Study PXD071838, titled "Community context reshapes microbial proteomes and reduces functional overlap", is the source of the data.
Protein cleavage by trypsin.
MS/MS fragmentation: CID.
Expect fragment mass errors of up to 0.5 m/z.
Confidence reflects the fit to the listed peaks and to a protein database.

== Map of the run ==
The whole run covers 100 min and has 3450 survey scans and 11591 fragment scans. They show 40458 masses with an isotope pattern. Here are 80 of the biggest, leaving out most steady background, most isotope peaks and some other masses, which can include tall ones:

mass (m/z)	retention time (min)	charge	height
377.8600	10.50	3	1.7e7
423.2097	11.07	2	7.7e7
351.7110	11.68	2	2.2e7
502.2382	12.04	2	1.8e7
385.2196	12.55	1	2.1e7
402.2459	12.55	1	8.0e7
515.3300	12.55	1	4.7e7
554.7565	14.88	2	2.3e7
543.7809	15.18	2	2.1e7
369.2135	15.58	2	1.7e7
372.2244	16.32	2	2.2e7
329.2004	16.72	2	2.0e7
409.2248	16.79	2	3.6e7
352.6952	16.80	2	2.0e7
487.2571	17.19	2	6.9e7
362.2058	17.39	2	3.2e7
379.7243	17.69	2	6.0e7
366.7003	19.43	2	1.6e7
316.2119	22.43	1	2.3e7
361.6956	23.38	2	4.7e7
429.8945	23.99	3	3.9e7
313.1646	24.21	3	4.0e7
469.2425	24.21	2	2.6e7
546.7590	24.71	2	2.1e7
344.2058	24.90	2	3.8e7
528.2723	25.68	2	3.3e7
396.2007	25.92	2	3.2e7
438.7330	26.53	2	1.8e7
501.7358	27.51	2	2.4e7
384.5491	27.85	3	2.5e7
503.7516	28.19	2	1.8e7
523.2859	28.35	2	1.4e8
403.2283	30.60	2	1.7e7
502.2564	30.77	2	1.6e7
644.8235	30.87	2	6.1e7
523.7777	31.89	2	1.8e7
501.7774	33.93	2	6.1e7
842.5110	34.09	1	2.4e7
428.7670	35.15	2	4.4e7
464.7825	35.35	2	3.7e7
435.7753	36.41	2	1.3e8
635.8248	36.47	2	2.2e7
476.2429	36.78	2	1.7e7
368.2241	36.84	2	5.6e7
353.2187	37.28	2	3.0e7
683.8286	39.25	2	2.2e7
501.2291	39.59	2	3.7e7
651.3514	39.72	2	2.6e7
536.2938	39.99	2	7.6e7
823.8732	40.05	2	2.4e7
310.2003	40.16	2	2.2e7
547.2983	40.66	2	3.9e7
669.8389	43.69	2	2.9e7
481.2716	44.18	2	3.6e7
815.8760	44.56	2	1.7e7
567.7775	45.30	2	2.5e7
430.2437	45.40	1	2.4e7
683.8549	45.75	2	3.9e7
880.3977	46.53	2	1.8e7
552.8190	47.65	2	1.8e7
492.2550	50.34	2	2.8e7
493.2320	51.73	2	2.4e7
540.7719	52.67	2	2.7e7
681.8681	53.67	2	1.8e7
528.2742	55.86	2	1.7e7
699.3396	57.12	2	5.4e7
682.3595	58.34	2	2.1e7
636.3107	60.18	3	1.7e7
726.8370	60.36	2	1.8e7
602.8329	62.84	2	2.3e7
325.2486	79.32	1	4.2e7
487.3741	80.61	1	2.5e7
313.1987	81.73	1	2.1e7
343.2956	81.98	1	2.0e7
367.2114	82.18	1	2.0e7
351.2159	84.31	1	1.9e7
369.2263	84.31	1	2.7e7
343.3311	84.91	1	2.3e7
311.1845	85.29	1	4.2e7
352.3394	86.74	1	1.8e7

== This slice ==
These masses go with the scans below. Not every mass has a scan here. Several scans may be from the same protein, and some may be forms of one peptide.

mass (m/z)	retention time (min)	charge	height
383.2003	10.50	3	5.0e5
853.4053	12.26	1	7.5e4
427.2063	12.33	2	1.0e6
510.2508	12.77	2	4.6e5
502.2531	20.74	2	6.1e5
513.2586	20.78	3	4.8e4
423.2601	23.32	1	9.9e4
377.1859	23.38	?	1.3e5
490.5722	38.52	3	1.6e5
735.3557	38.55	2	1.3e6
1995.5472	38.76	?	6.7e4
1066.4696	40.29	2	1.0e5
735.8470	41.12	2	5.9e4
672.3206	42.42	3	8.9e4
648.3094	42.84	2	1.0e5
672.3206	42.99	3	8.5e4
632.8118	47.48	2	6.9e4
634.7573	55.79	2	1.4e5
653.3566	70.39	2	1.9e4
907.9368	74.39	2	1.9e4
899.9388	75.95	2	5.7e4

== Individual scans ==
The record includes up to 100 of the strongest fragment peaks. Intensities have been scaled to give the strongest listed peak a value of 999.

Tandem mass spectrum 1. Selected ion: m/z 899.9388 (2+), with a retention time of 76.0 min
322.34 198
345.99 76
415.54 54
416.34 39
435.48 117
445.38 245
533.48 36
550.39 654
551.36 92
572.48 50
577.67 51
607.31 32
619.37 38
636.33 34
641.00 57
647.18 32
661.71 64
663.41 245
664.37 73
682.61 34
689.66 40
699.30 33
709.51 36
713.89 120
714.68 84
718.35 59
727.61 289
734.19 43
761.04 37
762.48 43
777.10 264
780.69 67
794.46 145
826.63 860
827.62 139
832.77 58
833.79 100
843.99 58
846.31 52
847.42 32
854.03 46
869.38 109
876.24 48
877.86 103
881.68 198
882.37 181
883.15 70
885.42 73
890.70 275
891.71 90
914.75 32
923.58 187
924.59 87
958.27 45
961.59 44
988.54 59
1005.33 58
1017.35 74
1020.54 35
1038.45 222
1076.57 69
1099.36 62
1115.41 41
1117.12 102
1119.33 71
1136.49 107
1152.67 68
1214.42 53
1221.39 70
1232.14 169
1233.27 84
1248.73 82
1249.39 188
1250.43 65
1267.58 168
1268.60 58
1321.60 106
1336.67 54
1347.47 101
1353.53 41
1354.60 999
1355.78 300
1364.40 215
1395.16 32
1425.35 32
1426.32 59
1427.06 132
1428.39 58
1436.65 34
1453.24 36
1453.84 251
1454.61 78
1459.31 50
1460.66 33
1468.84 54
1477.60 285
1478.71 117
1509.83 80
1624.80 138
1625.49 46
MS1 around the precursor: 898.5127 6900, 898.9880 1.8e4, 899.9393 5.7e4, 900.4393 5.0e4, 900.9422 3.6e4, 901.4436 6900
Ions assigned: {"y2": 322.34, "y3": 435.48, "b4": 445.38, "y4": 550.39, "y4+i": 551.36, "a6": 619.37, "y5": 663.41, "y5+i": 664.37, "y12^2": 727.61, "y13^2": 777.10, "y6": 794.46, "y7": 923.58, "y7+i": 924.59, "b9-17": 988.54, "y8-18": 1020.54, "y8": 1038.45, "b10": 1136.49, "y9": 1152.67, "b11 or y10-18": 1249.39, "y10": 1267.58, "y10+i": 1268.60, "b12-17": 1347.47, "y11": 1354.60, "y11+i": 1355.78, "b12": 1364.40, "y12-17": 1436.65, "y12": 1453.84, "b13-17": 1460.66, "b13": 1477.60, "b13+i": 1478.71, "b14": 1624.80}
Match: VFVVSDNDEMLDIFR - 99%
Protein: Valine--tRNA ligase (valS, A0A1M5ZU27, Butyrivibrio fibrisolvens)

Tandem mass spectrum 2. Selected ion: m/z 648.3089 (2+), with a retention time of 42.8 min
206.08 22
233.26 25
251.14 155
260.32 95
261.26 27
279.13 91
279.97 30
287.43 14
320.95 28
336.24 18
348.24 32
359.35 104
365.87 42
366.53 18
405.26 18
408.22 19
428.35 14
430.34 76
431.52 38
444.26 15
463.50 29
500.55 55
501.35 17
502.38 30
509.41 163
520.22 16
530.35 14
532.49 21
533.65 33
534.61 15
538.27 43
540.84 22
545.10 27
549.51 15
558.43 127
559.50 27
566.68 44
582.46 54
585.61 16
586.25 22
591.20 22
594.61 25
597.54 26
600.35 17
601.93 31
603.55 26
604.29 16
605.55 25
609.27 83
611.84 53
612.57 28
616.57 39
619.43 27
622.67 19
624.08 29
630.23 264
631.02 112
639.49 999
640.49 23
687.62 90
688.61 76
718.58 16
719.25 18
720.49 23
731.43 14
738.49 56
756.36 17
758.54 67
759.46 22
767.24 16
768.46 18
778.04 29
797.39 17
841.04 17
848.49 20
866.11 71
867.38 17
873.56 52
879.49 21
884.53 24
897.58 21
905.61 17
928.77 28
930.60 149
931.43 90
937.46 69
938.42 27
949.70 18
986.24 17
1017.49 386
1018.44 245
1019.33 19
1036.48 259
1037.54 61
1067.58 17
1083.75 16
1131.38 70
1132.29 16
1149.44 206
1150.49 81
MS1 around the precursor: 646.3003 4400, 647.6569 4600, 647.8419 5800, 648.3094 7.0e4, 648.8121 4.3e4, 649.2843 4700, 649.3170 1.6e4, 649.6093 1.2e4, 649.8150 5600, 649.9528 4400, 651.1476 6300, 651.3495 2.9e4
Ions assigned: {"a2": 251.14, "y2": 260.32, "b2": 279.13, "b3-18": 348.24, "y3": 359.35, "y4": 430.34, "y10^2": 509.41, "b5": 538.27, "y5": 558.43, "y5+i": 559.50, "b6": 609.27, "precursor-18^2": 639.49, "y6": 687.62, "y7": 758.54, "y7+i": 759.46, "y8": 873.56, "y9": 930.60, "y9+i": 931.43, "b9": 937.46, "b9+i": 938.42, "y10": 1017.49, "b10": 1036.48, "b10+i": 1037.54, "b11": 1149.44, "b11+i": 1150.49}
Match: DYSGDAEQAVIK - 99%
Protein: Uncharacterized protein (SAMN02745229_03262, A0A1M6C331, Butyrivibrio fibrisolvens)

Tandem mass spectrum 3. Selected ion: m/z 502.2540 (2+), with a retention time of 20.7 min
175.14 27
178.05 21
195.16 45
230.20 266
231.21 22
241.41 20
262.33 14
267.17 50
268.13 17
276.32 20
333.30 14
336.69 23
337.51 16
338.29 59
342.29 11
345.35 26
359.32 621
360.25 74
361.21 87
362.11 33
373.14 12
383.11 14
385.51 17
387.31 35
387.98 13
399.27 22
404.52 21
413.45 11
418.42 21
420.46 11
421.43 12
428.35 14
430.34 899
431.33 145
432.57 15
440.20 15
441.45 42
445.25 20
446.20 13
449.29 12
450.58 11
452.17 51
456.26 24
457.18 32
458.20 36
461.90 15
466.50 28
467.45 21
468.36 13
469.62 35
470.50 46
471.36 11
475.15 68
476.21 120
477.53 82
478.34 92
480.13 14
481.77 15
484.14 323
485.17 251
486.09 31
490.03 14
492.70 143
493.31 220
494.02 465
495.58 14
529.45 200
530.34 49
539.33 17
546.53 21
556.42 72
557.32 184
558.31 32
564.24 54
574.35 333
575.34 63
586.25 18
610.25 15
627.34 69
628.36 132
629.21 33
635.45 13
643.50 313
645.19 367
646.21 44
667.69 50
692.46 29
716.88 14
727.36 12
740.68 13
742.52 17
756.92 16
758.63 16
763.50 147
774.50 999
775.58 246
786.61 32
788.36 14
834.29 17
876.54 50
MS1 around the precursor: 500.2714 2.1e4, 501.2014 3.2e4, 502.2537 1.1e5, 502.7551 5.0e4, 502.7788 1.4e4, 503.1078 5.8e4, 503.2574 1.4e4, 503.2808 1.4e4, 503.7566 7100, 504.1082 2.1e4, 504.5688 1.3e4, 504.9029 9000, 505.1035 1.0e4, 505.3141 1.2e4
Ions assigned: {"y1": 175.14, "b2": 230.20, "y3": 359.32, "y3+i": 360.25, "b3": 361.21, "y4": 430.34, "y4+i": 431.33, "b4-18": 457.18, "b4-17": 458.20, "precursor-18^2": 493.31, "y5": 529.45, "y5+i": 530.34, "b5-18": 556.42, "b5-17": 557.32, "b5-17+i": 558.31, "b5": 574.35, "b5+i": 575.34, "b6-18": 627.34, "b6-17": 628.36, "b6-17+i": 629.21, "y6": 643.50, "y7": 774.50, "y7+i": 775.58}
Match: TQMNVAPSR - 99%
Protein: Valine--tRNA ligase (valS, A0A1M5ZU27, Butyrivibrio fibrisolvens)

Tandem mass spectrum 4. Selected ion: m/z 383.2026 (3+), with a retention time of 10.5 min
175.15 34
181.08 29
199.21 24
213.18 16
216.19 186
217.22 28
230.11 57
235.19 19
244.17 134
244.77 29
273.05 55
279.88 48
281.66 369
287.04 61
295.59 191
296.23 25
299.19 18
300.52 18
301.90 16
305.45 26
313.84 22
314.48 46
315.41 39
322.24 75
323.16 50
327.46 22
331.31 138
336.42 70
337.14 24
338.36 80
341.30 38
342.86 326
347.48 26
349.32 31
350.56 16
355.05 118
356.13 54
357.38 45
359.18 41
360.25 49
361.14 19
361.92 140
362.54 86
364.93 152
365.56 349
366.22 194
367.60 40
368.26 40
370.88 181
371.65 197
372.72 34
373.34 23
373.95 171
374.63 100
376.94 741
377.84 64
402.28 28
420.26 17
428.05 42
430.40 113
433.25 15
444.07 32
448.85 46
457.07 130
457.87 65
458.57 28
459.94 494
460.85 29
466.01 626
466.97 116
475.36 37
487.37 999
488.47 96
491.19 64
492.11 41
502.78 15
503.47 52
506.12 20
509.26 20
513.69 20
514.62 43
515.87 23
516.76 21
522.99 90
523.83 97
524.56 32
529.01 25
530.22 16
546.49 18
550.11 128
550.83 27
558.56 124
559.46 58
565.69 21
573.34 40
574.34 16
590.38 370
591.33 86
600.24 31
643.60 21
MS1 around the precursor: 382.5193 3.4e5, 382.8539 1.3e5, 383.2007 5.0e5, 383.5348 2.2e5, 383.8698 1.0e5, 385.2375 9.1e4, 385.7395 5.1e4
Ions assigned: {"b2": 230.11, "b5^2": 295.59, "b6^2": 331.31, "b7-18^2": 370.88, "y8^2": 459.94, "y4": 487.37, "y4+i": 488.47, "b4": 491.19, "y9^2": 523.83, "y5": 558.56, "y5+i": 559.46, "b5": 590.38, "b5+i": 591.33}
Match: TQM[Oxidation]NVAPSRK - 95%
Protein: Valine--tRNA ligase (valS, A0A1M5ZU27, Butyrivibrio fibrisolvens)

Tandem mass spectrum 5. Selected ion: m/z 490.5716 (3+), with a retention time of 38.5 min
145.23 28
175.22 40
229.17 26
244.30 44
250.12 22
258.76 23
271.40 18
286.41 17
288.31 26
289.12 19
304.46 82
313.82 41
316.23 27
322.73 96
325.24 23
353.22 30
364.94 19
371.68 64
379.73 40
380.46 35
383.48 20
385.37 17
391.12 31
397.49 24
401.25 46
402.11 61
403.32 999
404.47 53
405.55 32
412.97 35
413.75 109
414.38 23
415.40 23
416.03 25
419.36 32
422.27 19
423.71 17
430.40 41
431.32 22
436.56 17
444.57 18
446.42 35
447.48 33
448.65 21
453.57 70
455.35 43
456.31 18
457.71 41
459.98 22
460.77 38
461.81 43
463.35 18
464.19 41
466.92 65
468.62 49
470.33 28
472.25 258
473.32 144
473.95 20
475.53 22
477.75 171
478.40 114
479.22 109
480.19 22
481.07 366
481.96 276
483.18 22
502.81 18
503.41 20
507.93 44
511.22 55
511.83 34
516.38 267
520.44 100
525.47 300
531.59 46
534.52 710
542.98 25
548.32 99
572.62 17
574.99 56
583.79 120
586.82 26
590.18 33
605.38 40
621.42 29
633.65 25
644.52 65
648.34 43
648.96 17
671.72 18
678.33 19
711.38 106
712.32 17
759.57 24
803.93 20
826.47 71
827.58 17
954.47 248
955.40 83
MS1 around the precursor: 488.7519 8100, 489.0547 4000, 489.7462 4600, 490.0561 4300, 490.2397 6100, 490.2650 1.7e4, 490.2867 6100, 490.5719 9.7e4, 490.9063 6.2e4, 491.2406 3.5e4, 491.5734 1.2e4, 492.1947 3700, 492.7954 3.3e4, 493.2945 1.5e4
Ions assigned: {"y1": 175.22, "y5^2": 322.73, "y3": 403.32, "y3+i": 404.47, "b6^2": 413.75, "y7^2": 461.81, "b7^2": 477.75, "y4": 516.38, "b8-18^2": 525.47, "b8^2": 534.52, "b4": 548.32, "b9^2": 583.79, "y5": 644.52, "b5": 711.38, "b5+i": 712.32, "y6": 759.57, "b6": 826.47, "b6+i": 827.58, "b7": 954.47, "b7+i": 955.40}
Match: YQQQYDQIVER - 99%
Protein: Valine--tRNA ligase (valS, A0A1M5ZU27, Butyrivibrio fibrisolvens)

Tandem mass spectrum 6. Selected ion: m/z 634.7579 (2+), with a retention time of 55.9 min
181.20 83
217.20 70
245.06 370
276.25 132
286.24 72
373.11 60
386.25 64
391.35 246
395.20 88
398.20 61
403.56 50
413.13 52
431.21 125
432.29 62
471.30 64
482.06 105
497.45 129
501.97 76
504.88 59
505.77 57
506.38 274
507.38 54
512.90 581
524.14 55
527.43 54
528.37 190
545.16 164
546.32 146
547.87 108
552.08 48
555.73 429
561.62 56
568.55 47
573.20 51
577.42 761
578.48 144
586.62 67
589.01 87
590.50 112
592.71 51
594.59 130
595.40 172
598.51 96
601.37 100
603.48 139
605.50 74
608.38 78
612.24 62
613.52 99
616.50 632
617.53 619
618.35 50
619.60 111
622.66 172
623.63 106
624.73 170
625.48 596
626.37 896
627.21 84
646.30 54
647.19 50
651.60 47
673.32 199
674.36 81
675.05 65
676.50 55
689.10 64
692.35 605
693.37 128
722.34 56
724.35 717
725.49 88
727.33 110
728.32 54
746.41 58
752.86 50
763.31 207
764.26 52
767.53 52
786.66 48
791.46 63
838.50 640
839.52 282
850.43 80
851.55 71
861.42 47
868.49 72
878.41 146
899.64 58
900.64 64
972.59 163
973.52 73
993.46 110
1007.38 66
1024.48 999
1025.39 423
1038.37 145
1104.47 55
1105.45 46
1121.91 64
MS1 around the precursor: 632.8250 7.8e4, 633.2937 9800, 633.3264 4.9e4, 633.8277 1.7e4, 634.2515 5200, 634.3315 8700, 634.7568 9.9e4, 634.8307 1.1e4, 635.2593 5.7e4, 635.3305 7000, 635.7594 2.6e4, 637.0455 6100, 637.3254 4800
Ions assigned: {"a2": 217.20, "b2": 245.06, "y2": 276.25, "y3": 391.35, "b3-18": 413.13, "b3": 431.21, "y4": 506.38, "y4+i": 507.38, "y8^2": 512.90, "b4-17": 528.37, "b4": 545.16, "y5": 577.42, "y5+i": 578.48, "precursor-18^2": 625.48, "b5": 692.35, "b5+i": 693.37, "y6": 724.35, "y6+i": 725.49, "b6-17": 746.41, "b6": 763.31, "b6+i": 764.26, "y7": 838.50, "y7+i": 839.52, "b7-17": 861.42, "b7": 878.41, "b8": 993.46, "y8-17": 1007.38, "y8": 1024.48, "y8+i": 1025.39, "b9-18": 1104.47}
Match: DEWNFADDEK - 99%
Protein: Valine--tRNA ligase (valS, A0A1M5ZU27, Butyrivibrio fibrisolvens)

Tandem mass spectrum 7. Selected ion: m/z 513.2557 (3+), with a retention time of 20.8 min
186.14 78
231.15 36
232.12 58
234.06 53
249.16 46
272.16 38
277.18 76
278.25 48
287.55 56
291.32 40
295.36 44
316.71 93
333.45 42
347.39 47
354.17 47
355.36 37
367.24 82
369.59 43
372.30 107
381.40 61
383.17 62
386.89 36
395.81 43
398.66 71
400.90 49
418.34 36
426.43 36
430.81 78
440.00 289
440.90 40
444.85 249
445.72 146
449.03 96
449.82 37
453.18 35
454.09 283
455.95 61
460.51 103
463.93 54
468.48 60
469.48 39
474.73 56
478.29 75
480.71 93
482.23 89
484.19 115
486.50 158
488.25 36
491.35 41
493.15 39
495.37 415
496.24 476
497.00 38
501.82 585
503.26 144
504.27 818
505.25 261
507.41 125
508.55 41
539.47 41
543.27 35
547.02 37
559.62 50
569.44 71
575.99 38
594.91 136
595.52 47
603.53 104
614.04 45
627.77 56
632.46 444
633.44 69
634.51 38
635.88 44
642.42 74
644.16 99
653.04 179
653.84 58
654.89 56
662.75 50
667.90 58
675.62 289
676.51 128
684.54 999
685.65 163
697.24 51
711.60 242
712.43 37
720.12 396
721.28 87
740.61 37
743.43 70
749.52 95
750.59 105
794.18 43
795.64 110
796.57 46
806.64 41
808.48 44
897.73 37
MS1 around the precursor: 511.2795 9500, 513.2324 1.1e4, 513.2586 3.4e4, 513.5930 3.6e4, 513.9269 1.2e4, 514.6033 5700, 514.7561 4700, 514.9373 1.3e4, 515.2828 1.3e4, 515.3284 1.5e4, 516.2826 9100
Ions assigned: none
Match: no confident match

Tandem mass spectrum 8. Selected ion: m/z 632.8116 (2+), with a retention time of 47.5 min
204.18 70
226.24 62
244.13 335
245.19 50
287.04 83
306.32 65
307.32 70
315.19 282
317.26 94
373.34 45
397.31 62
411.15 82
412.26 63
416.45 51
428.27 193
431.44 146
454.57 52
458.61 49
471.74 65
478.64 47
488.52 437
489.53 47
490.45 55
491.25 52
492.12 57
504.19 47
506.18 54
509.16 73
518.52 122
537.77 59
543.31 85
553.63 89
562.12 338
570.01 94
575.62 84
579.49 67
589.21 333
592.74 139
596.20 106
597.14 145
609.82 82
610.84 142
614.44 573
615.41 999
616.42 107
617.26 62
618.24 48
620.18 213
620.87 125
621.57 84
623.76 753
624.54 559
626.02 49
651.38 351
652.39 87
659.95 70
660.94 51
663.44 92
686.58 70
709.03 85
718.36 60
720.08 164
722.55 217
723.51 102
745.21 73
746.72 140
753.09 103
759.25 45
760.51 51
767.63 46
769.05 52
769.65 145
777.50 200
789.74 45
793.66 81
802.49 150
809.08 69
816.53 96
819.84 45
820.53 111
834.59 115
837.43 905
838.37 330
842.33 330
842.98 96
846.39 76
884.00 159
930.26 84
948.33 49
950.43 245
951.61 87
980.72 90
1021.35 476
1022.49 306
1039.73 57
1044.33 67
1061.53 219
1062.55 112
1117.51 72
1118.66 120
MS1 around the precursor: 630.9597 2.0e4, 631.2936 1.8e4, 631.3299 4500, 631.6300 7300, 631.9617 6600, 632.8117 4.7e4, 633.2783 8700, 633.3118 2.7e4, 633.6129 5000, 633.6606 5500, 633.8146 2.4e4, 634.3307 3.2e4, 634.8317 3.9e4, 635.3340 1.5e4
Ions assigned: {"y2": 204.18, "b2-18": 226.24, "b2": 244.13, "a3": 287.04, "b3": 315.19, "y3": 317.26, "b4-17": 411.15, "b4": 428.27, "y4": 431.44, "y5": 488.52, "y5+i": 489.53, "b5": 543.31, "y11^2": 575.62, "b6-18": 596.20, "b6": 614.44, "precursor-18^2": 623.76, "y6": 651.38, "y6+i": 652.39, "y7": 722.55, "y7+i": 723.51, "b7-18": 759.25, "b7-17": 760.51, "b7": 777.50, "b8-18": 816.53, "y8-17": 820.53, "b8": 834.59, "y8": 837.43, "y8+i": 838.37, "b9": 948.33, "y9": 950.43, "y9+i": 951.61, "y10": 1021.35, "y10+i": 1022.49, "b10": 1061.53, "b10+i": 1062.55, "b11": 1118.66}
Match: DQALDAYGNIGK - 99%
Protein: Uncharacterized protein (SAMN02745229_03262, A0A1M6C331, Butyrivibrio fibrisolvens)

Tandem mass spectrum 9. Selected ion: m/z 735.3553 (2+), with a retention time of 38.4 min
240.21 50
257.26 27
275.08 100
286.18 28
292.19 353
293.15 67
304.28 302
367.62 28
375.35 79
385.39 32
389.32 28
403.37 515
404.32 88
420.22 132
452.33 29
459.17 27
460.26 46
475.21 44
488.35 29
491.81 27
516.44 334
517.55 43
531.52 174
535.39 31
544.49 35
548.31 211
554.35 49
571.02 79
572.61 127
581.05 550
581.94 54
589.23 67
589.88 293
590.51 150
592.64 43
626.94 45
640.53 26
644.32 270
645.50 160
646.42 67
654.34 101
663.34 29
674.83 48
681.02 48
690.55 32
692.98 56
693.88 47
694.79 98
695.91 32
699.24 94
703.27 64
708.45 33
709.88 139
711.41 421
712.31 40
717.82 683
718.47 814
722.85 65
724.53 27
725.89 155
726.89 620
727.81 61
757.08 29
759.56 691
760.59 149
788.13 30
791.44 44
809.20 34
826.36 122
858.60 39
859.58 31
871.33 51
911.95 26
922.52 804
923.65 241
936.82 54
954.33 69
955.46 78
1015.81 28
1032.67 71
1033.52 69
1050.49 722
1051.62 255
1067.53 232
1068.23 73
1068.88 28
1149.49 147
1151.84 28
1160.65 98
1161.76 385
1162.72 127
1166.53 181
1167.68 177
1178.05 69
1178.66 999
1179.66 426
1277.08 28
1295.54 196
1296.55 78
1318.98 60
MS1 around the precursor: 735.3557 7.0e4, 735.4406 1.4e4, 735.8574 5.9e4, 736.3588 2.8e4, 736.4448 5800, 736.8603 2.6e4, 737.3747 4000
The same neutral mass as scan 5, in a different charge state and at about the same time. The peaks in common include that scan's b4, b5, b6, b7, y3, y4, y5 and y6.
Ions assigned: {"b2-17": 275.08, "y2-18": 286.18, "b2": 292.19, "y2": 304.28, "y3": 403.37, "y3+i": 404.32, "b3": 420.22, "y4": 516.44, "y4+i": 517.55, "b4": 548.31, "y9^2": 589.88, "y5": 644.32, "b5": 711.41, "b5+i": 712.31, "y6": 759.56, "y6+i": 760.59, "b6": 826.36, "y7": 922.52, "y7+i": 923.65, "b7": 954.33, "y8-18": 1032.67, "y8": 1050.49, "y8+i": 1051.62, "b8": 1067.53, "b9-17": 1149.49, "y9-18": 1160.65, "b9": 1166.53, "y9": 1178.66, "y9+i": 1179.66, "b10": 1295.54, "b10+i": 1296.55}
Match: YQQQYDQIVER - 99%
Protein: Valine--tRNA ligase (valS, A0A1M5ZU27, Butyrivibrio fibrisolvens)

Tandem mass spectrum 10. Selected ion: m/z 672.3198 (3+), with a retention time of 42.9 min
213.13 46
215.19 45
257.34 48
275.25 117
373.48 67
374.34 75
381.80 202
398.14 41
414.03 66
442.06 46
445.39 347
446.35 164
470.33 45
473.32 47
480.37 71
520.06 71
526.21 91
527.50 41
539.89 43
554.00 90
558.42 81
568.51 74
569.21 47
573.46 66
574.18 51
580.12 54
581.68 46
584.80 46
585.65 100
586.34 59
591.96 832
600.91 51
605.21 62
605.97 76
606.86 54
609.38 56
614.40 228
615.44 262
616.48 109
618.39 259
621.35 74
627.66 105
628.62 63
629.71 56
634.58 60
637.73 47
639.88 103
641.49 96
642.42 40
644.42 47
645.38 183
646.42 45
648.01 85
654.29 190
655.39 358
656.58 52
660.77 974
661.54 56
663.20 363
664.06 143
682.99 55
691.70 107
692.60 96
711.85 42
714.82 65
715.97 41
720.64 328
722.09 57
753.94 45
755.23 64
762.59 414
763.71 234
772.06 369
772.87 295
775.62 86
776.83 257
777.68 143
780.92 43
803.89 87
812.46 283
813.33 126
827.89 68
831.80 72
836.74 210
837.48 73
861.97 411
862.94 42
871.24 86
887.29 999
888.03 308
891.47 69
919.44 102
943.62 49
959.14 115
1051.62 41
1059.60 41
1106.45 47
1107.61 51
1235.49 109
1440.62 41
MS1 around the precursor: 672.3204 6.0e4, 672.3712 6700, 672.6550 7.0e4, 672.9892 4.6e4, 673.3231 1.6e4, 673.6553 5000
Ions assigned: {"a2": 215.19, "y2-18": 257.34, "y2": 275.25, "y3": 374.34, "y7^2": 381.80, "y4": 445.39, "b4": 473.32, "y9^2": 520.06, "b9-18^2": 554.00, "y5": 558.42, "y15^3": 591.96, "y6": 615.44, "y6+i": 616.48, "b10-18^2": 618.39, "b10^2": 627.66, "y11^2": 641.49, "b12-18^2": 720.64, "y7": 762.59, "y7+i": 763.71, "y13^2": 772.06, "b13-18^2": 776.83, "b14-18^2": 812.46, "y14^2": 836.74, "b15-18^2": 861.97, "b15^2": 871.24, "y15^2": 887.29, "y8": 891.47, "y16^2": 943.62}
Match: EITENM[Oxidation]DKFEM[Oxidation]GIAVQK - 99%
Protein: Valine--tRNA ligase (valS, A0A1M5ZU27, Butyrivibrio fibrisolvens)

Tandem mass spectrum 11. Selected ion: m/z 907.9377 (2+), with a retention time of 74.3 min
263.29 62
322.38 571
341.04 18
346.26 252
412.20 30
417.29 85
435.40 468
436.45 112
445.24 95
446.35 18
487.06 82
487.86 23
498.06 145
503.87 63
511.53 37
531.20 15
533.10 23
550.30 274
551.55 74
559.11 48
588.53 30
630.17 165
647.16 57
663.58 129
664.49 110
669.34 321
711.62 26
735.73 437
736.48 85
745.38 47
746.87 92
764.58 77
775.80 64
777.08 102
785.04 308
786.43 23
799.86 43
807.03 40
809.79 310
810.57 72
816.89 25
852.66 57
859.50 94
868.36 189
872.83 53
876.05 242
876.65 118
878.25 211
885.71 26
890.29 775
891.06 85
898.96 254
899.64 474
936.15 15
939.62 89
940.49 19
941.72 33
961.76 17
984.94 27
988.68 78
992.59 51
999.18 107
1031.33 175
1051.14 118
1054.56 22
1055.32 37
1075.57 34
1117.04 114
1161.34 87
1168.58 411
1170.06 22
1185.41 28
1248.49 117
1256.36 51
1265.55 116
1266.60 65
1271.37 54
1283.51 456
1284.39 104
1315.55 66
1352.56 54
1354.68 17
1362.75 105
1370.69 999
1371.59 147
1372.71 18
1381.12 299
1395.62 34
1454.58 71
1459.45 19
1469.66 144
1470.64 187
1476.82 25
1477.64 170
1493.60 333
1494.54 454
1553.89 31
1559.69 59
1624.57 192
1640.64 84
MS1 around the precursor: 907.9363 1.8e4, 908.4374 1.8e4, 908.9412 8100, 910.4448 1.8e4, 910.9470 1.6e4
Against scan 1, this peptide measures about 16.00 Da heavier. Shared peaks include that scan's b4, y2, y3, y4 and y5. Moved by the same mass: scan 1's b13 to 1493.60, b14 to 1640.64, y7 to 939.62, y8 to 1054.56, y9 to 1168.58.
Ions assigned: {"y2": 322.38, "b3": 346.26, "a4 or y3-18": 417.29, "y3": 435.40, "y3+i": 436.45, "b4": 445.24, "b4+i": 446.35, "y4": 550.30, "y5": 663.58, "y12^2": 735.73, "y13^2": 785.04, "b8-17": 859.50, "b8": 876.65, "precursor-18^2": 898.96, "y7": 939.62, "y7+i": 940.49, "y8": 1054.56, "y9": 1168.58, "b11-17": 1248.49, "b11": 1265.55, "y10": 1283.51, "y10+i": 1284.39, "b12-18": 1362.75, "y11": 1370.69, "y11+i": 1371.59, "y12": 1469.66, "b13-17": 1476.82, "b13": 1493.60, "b14": 1640.64}
Match: VFVVSDNDEM[Oxidation]LDIFR - 99%
Protein: Valine--tRNA ligase (valS, A0A1M5ZU27, Butyrivibrio fibrisolvens)

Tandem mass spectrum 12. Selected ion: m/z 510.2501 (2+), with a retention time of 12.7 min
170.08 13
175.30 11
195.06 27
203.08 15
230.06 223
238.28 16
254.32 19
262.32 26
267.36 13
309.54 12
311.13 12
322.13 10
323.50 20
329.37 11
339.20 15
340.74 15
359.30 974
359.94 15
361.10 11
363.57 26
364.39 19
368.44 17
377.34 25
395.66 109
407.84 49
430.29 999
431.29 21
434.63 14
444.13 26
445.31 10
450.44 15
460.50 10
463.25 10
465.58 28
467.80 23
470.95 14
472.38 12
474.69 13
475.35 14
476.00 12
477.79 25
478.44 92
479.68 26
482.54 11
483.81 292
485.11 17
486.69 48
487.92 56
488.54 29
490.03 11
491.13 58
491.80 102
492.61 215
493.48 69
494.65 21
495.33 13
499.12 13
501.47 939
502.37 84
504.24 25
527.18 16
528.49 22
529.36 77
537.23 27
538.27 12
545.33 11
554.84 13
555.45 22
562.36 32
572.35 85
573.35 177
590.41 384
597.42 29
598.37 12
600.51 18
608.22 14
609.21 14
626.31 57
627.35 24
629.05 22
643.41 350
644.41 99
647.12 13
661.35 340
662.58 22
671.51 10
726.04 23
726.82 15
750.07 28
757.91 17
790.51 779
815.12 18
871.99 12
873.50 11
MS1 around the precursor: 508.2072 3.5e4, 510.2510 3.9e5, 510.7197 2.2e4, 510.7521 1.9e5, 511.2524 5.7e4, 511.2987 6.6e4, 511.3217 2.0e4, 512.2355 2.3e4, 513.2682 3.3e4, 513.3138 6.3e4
Relative to scan 3, this peptide measures about 15.99 Da heavier. Shared peaks include scan 3's b2, y3, y4, y5 and y6. Moved by the same mass: scan 3's b3 to 377.34, b5 to 590.41, y7 to 790.51.
Ions assigned: {"b2": 230.06, "y2": 262.32, "y3": 359.30, "b3": 377.34, "y7^2": 395.66, "y4": 430.29, "y4+i": 431.29, "b4": 491.13, "precursor-18^2": 501.47, "y5": 529.36, "a5": 562.36, "b5-18": 572.35, "b5-17": 573.35, "b5": 590.41, "y6-17": 626.31, "y6-17+i": 627.35, "y6": 643.41, "y6+i": 644.41, "b6": 661.35, "y7": 790.51}
Match: TQM[Oxidation]NVAPSR - 99%
Protein: Valine--tRNA ligase (valS, A0A1M5ZU27, Butyrivibrio fibrisolvens)

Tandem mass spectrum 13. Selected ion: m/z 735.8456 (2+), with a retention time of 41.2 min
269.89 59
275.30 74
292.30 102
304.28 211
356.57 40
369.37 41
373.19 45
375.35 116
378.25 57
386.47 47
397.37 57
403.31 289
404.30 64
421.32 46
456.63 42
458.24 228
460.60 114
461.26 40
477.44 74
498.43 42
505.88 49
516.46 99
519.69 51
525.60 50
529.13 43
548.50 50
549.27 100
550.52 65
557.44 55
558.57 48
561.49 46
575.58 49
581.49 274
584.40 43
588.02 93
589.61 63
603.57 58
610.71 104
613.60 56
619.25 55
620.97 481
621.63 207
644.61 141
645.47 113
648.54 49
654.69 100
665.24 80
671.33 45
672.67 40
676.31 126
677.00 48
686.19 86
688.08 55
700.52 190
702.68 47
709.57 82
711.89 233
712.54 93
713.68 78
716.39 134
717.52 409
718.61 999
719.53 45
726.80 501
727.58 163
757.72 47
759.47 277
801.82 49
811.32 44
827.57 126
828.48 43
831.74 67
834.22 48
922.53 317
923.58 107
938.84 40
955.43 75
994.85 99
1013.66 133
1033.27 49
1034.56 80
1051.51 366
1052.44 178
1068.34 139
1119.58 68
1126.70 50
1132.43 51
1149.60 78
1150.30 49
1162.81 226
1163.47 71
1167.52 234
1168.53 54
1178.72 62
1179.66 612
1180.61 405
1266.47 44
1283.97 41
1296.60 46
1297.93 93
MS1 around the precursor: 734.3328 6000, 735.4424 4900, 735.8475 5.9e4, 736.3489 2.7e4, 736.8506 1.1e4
Against scan 9, the neutral mass is about 0.98 Da heavier. The peaks in common include scan 9's b2, y2, y4, y5, y6 and y7.
Ions assigned: {"b2-17": 275.30, "b2": 292.30, "y2": 304.28, "y3 or b3-17": 403.31, "y4-18": 498.43, "y4": 516.46, "b4": 549.27, "y5": 644.61, "y10^2": 654.69, "b5": 712.54, "precursor-18^2": 726.80, "y6": 759.47, "b6": 827.57, "b6+i": 828.48, "y7": 922.53, "y7+i": 923.58, "b7": 955.43, "y8-17": 1034.56, "y8": 1051.51, "y8+i": 1052.44, "b8": 1068.34, "b9-18": 1149.60, "b9": 1167.52, "b9+i": 1168.53, "y9": 1179.66, "y9+i": 1180.61, "b10": 1296.60}
Match: YQQQ[Deamidated]YDQIVER - 60%; alternatively YQQ[Deamidated]QYDQIVER - 35%
Protein: Valine--tRNA ligase (valS, A0A1M5ZU27, Butyrivibrio fibrisolvens)

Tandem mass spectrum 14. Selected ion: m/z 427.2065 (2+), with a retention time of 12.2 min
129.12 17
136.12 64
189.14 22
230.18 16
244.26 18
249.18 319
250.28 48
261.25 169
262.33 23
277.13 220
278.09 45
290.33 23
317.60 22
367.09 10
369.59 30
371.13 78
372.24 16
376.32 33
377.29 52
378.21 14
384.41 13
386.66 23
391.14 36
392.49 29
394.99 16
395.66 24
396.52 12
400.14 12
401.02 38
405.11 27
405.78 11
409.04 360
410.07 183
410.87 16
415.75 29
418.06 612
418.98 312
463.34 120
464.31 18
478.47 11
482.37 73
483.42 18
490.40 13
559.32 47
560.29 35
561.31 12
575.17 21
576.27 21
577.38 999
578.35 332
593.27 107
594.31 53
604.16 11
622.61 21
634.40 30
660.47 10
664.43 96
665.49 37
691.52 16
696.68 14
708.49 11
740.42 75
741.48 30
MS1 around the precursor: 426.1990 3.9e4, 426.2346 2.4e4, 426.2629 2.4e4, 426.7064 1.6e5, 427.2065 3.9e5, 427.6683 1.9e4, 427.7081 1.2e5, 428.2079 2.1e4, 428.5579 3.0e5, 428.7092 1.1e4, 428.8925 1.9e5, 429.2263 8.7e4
Ions assigned: {"immonium Y": 136.12, "a2": 249.18, "y2": 261.25, "b2": 277.13, "y3": 376.32, "b3": 391.14, "precursor-18^2": 418.06, "y4": 463.34, "y4+i": 464.31, "y5-18": 559.32, "b5-17": 576.27, "y5": 577.38, "y5+i": 578.35, "b5": 593.27, "b5+i": 594.31, "y6": 740.42, "y6+i": 741.48}
Match: LYNSDNK - 98%
Protein: Valine--tRNA ligase (valS, A0A1M5ZU27, Butyrivibrio fibrisolvens)

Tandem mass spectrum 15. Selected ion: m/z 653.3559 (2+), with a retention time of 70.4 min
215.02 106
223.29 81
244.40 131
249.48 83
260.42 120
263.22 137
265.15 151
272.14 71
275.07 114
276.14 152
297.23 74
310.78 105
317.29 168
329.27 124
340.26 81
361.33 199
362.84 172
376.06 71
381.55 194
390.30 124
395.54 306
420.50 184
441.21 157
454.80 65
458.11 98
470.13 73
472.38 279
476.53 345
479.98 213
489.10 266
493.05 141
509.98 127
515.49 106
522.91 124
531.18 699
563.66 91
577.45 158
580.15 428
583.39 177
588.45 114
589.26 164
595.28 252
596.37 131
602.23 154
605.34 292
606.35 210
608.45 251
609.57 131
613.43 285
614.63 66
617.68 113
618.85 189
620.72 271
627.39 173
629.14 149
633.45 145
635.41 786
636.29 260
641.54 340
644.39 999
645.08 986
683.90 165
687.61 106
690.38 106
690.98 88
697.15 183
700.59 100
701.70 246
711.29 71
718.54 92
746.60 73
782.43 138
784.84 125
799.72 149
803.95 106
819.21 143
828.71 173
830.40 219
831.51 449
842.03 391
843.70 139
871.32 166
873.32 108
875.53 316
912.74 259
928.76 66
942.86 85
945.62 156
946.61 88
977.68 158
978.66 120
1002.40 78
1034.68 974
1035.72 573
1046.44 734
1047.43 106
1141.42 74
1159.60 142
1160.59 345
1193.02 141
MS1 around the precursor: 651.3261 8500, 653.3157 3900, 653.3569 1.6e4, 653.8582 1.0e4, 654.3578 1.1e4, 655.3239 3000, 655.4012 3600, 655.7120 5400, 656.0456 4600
Ions assigned: {"y2": 260.42, "b3": 272.14, "b4": 329.27, "y3": 361.33, "y4-17": 472.38, "b5": 476.53, "y5": 588.45, "b6": 605.34, "precursor-18^2": 644.39, "y6": 701.70, "b7": 718.54, "y7": 830.40, "b9-17": 928.76, "b9": 945.62, "b9+i": 946.61, "y8": 977.68, "y8+i": 978.66, "y9": 1034.68, "y9+i": 1035.72, "b10": 1046.44, "b10+i": 1047.43, "b11-18": 1141.42, "b11": 1159.60}
Match: DGVGFEIVQTLK - 99%
Protein: Uncharacterized protein (SAMN02745229_03262, A0A1M6C331, Butyrivibrio fibrisolvens)

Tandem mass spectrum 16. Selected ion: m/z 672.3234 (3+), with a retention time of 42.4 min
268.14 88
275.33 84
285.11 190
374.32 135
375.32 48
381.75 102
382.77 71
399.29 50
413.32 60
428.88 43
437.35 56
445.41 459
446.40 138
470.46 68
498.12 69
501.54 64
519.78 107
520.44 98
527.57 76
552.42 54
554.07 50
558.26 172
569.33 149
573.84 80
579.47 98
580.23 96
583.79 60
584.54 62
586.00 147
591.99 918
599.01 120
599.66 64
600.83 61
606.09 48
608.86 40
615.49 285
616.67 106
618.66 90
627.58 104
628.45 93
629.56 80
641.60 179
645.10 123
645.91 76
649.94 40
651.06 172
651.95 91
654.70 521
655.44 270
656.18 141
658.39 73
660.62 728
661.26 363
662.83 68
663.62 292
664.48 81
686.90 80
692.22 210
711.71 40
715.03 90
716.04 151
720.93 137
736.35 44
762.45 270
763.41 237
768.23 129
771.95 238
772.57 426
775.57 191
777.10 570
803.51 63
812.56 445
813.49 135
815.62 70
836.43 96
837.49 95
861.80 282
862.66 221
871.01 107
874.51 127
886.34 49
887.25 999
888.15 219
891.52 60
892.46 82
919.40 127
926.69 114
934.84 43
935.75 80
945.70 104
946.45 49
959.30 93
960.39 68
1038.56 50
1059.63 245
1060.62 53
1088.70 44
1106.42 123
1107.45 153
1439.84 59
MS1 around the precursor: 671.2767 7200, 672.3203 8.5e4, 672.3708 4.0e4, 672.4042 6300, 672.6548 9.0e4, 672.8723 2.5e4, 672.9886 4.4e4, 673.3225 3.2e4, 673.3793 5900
Same precursor as scan 10. The peaks in common include scan 10's y7^2, y8, y9^2, y11^2, y13^2, y14^2, y15^2 and y15^3.
Ions assigned: {"y2": 275.33, "y3": 374.32, "y3+i": 375.32, "y7^2": 381.75, "y8-18^2": 437.35, "y4": 445.41, "y9^2": 519.78, "y5 or y14^3": 558.26, "b5-18": 569.33, "y10^2": 583.79, "y15^3": 591.99, "y6": 615.49, "y6+i": 616.67, "b10^2": 627.58, "y11^2": 641.60, "y12^2": 715.03, "y7": 762.45, "y13^2": 771.95, "b13-18^2": 777.10, "b14-18^2": 812.56, "y14^2": 836.43, "b15^2": 871.01, "y15^2": 887.25, "y8": 891.52, "y9": 1038.56}
Match: EITENM[Oxidation]DKFEM[Oxidation]GIAVQK - 99%
Protein: Valine--tRNA ligase (valS, A0A1M5ZU27, Butyrivibrio fibrisolvens)

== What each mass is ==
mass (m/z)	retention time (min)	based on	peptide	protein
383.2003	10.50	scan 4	TQM[Oxidation]NVAPSRK	valS
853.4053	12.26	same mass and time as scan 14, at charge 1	LYNSDNK	valS
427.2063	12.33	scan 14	LYNSDNK	valS
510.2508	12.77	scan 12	TQM[Oxidation]NVAPSR	valS
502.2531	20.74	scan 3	TQMNVAPSR	valS
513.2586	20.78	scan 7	unlabelled	-
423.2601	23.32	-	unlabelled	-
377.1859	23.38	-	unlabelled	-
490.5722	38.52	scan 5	YQQQYDQIVER	valS
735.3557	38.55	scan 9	YQQQYDQIVER	valS
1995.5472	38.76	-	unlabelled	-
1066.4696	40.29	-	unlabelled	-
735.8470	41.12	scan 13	YQQQ[Deamidated]YDQIVER (site uncertain)	valS
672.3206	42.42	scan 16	EITENM[Oxidation]DKFEM[Oxidation]GIAVQK	valS
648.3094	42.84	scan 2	DYSGDAEQAVIK	Uncharacterized protein (A0A1M6C331)
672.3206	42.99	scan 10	EITENM[Oxidation]DKFEM[Oxidation]GIAVQK	valS
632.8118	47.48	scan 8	DQALDAYGNIGK	Uncharacterized protein (A0A1M6C331)
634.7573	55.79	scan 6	DEWNFADDEK	valS
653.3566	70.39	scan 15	DGVGFEIVQTLK	Uncharacterized protein (A0A1M6C331)
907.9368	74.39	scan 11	VFVVSDNDEM[Oxidation]LDIFR	valS
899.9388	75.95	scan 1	VFVVSDNDEMLDIFR	valS

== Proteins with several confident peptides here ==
- Scans 1, 3, 4, 5, 6, 9, 10, 11, 12, 13, 14 and 16: 7 peptides of Valine--tRNA ligase (valS, A0A1M5ZU27, Butyrivibrio fibrisolvens). These scans cover residues 629-645, 666-672, 725-734, 751-760, 763-777 and 874-884 of its 890 residues.
- Scans 2, 8 and 15: 3 peptides of Uncharacterized protein (SAMN02745229_03262, A0A1M6C331, Butyrivibrio fibrisolvens). These scans cover residues 417-428, 615-626 and 763-774 of its 956 residues.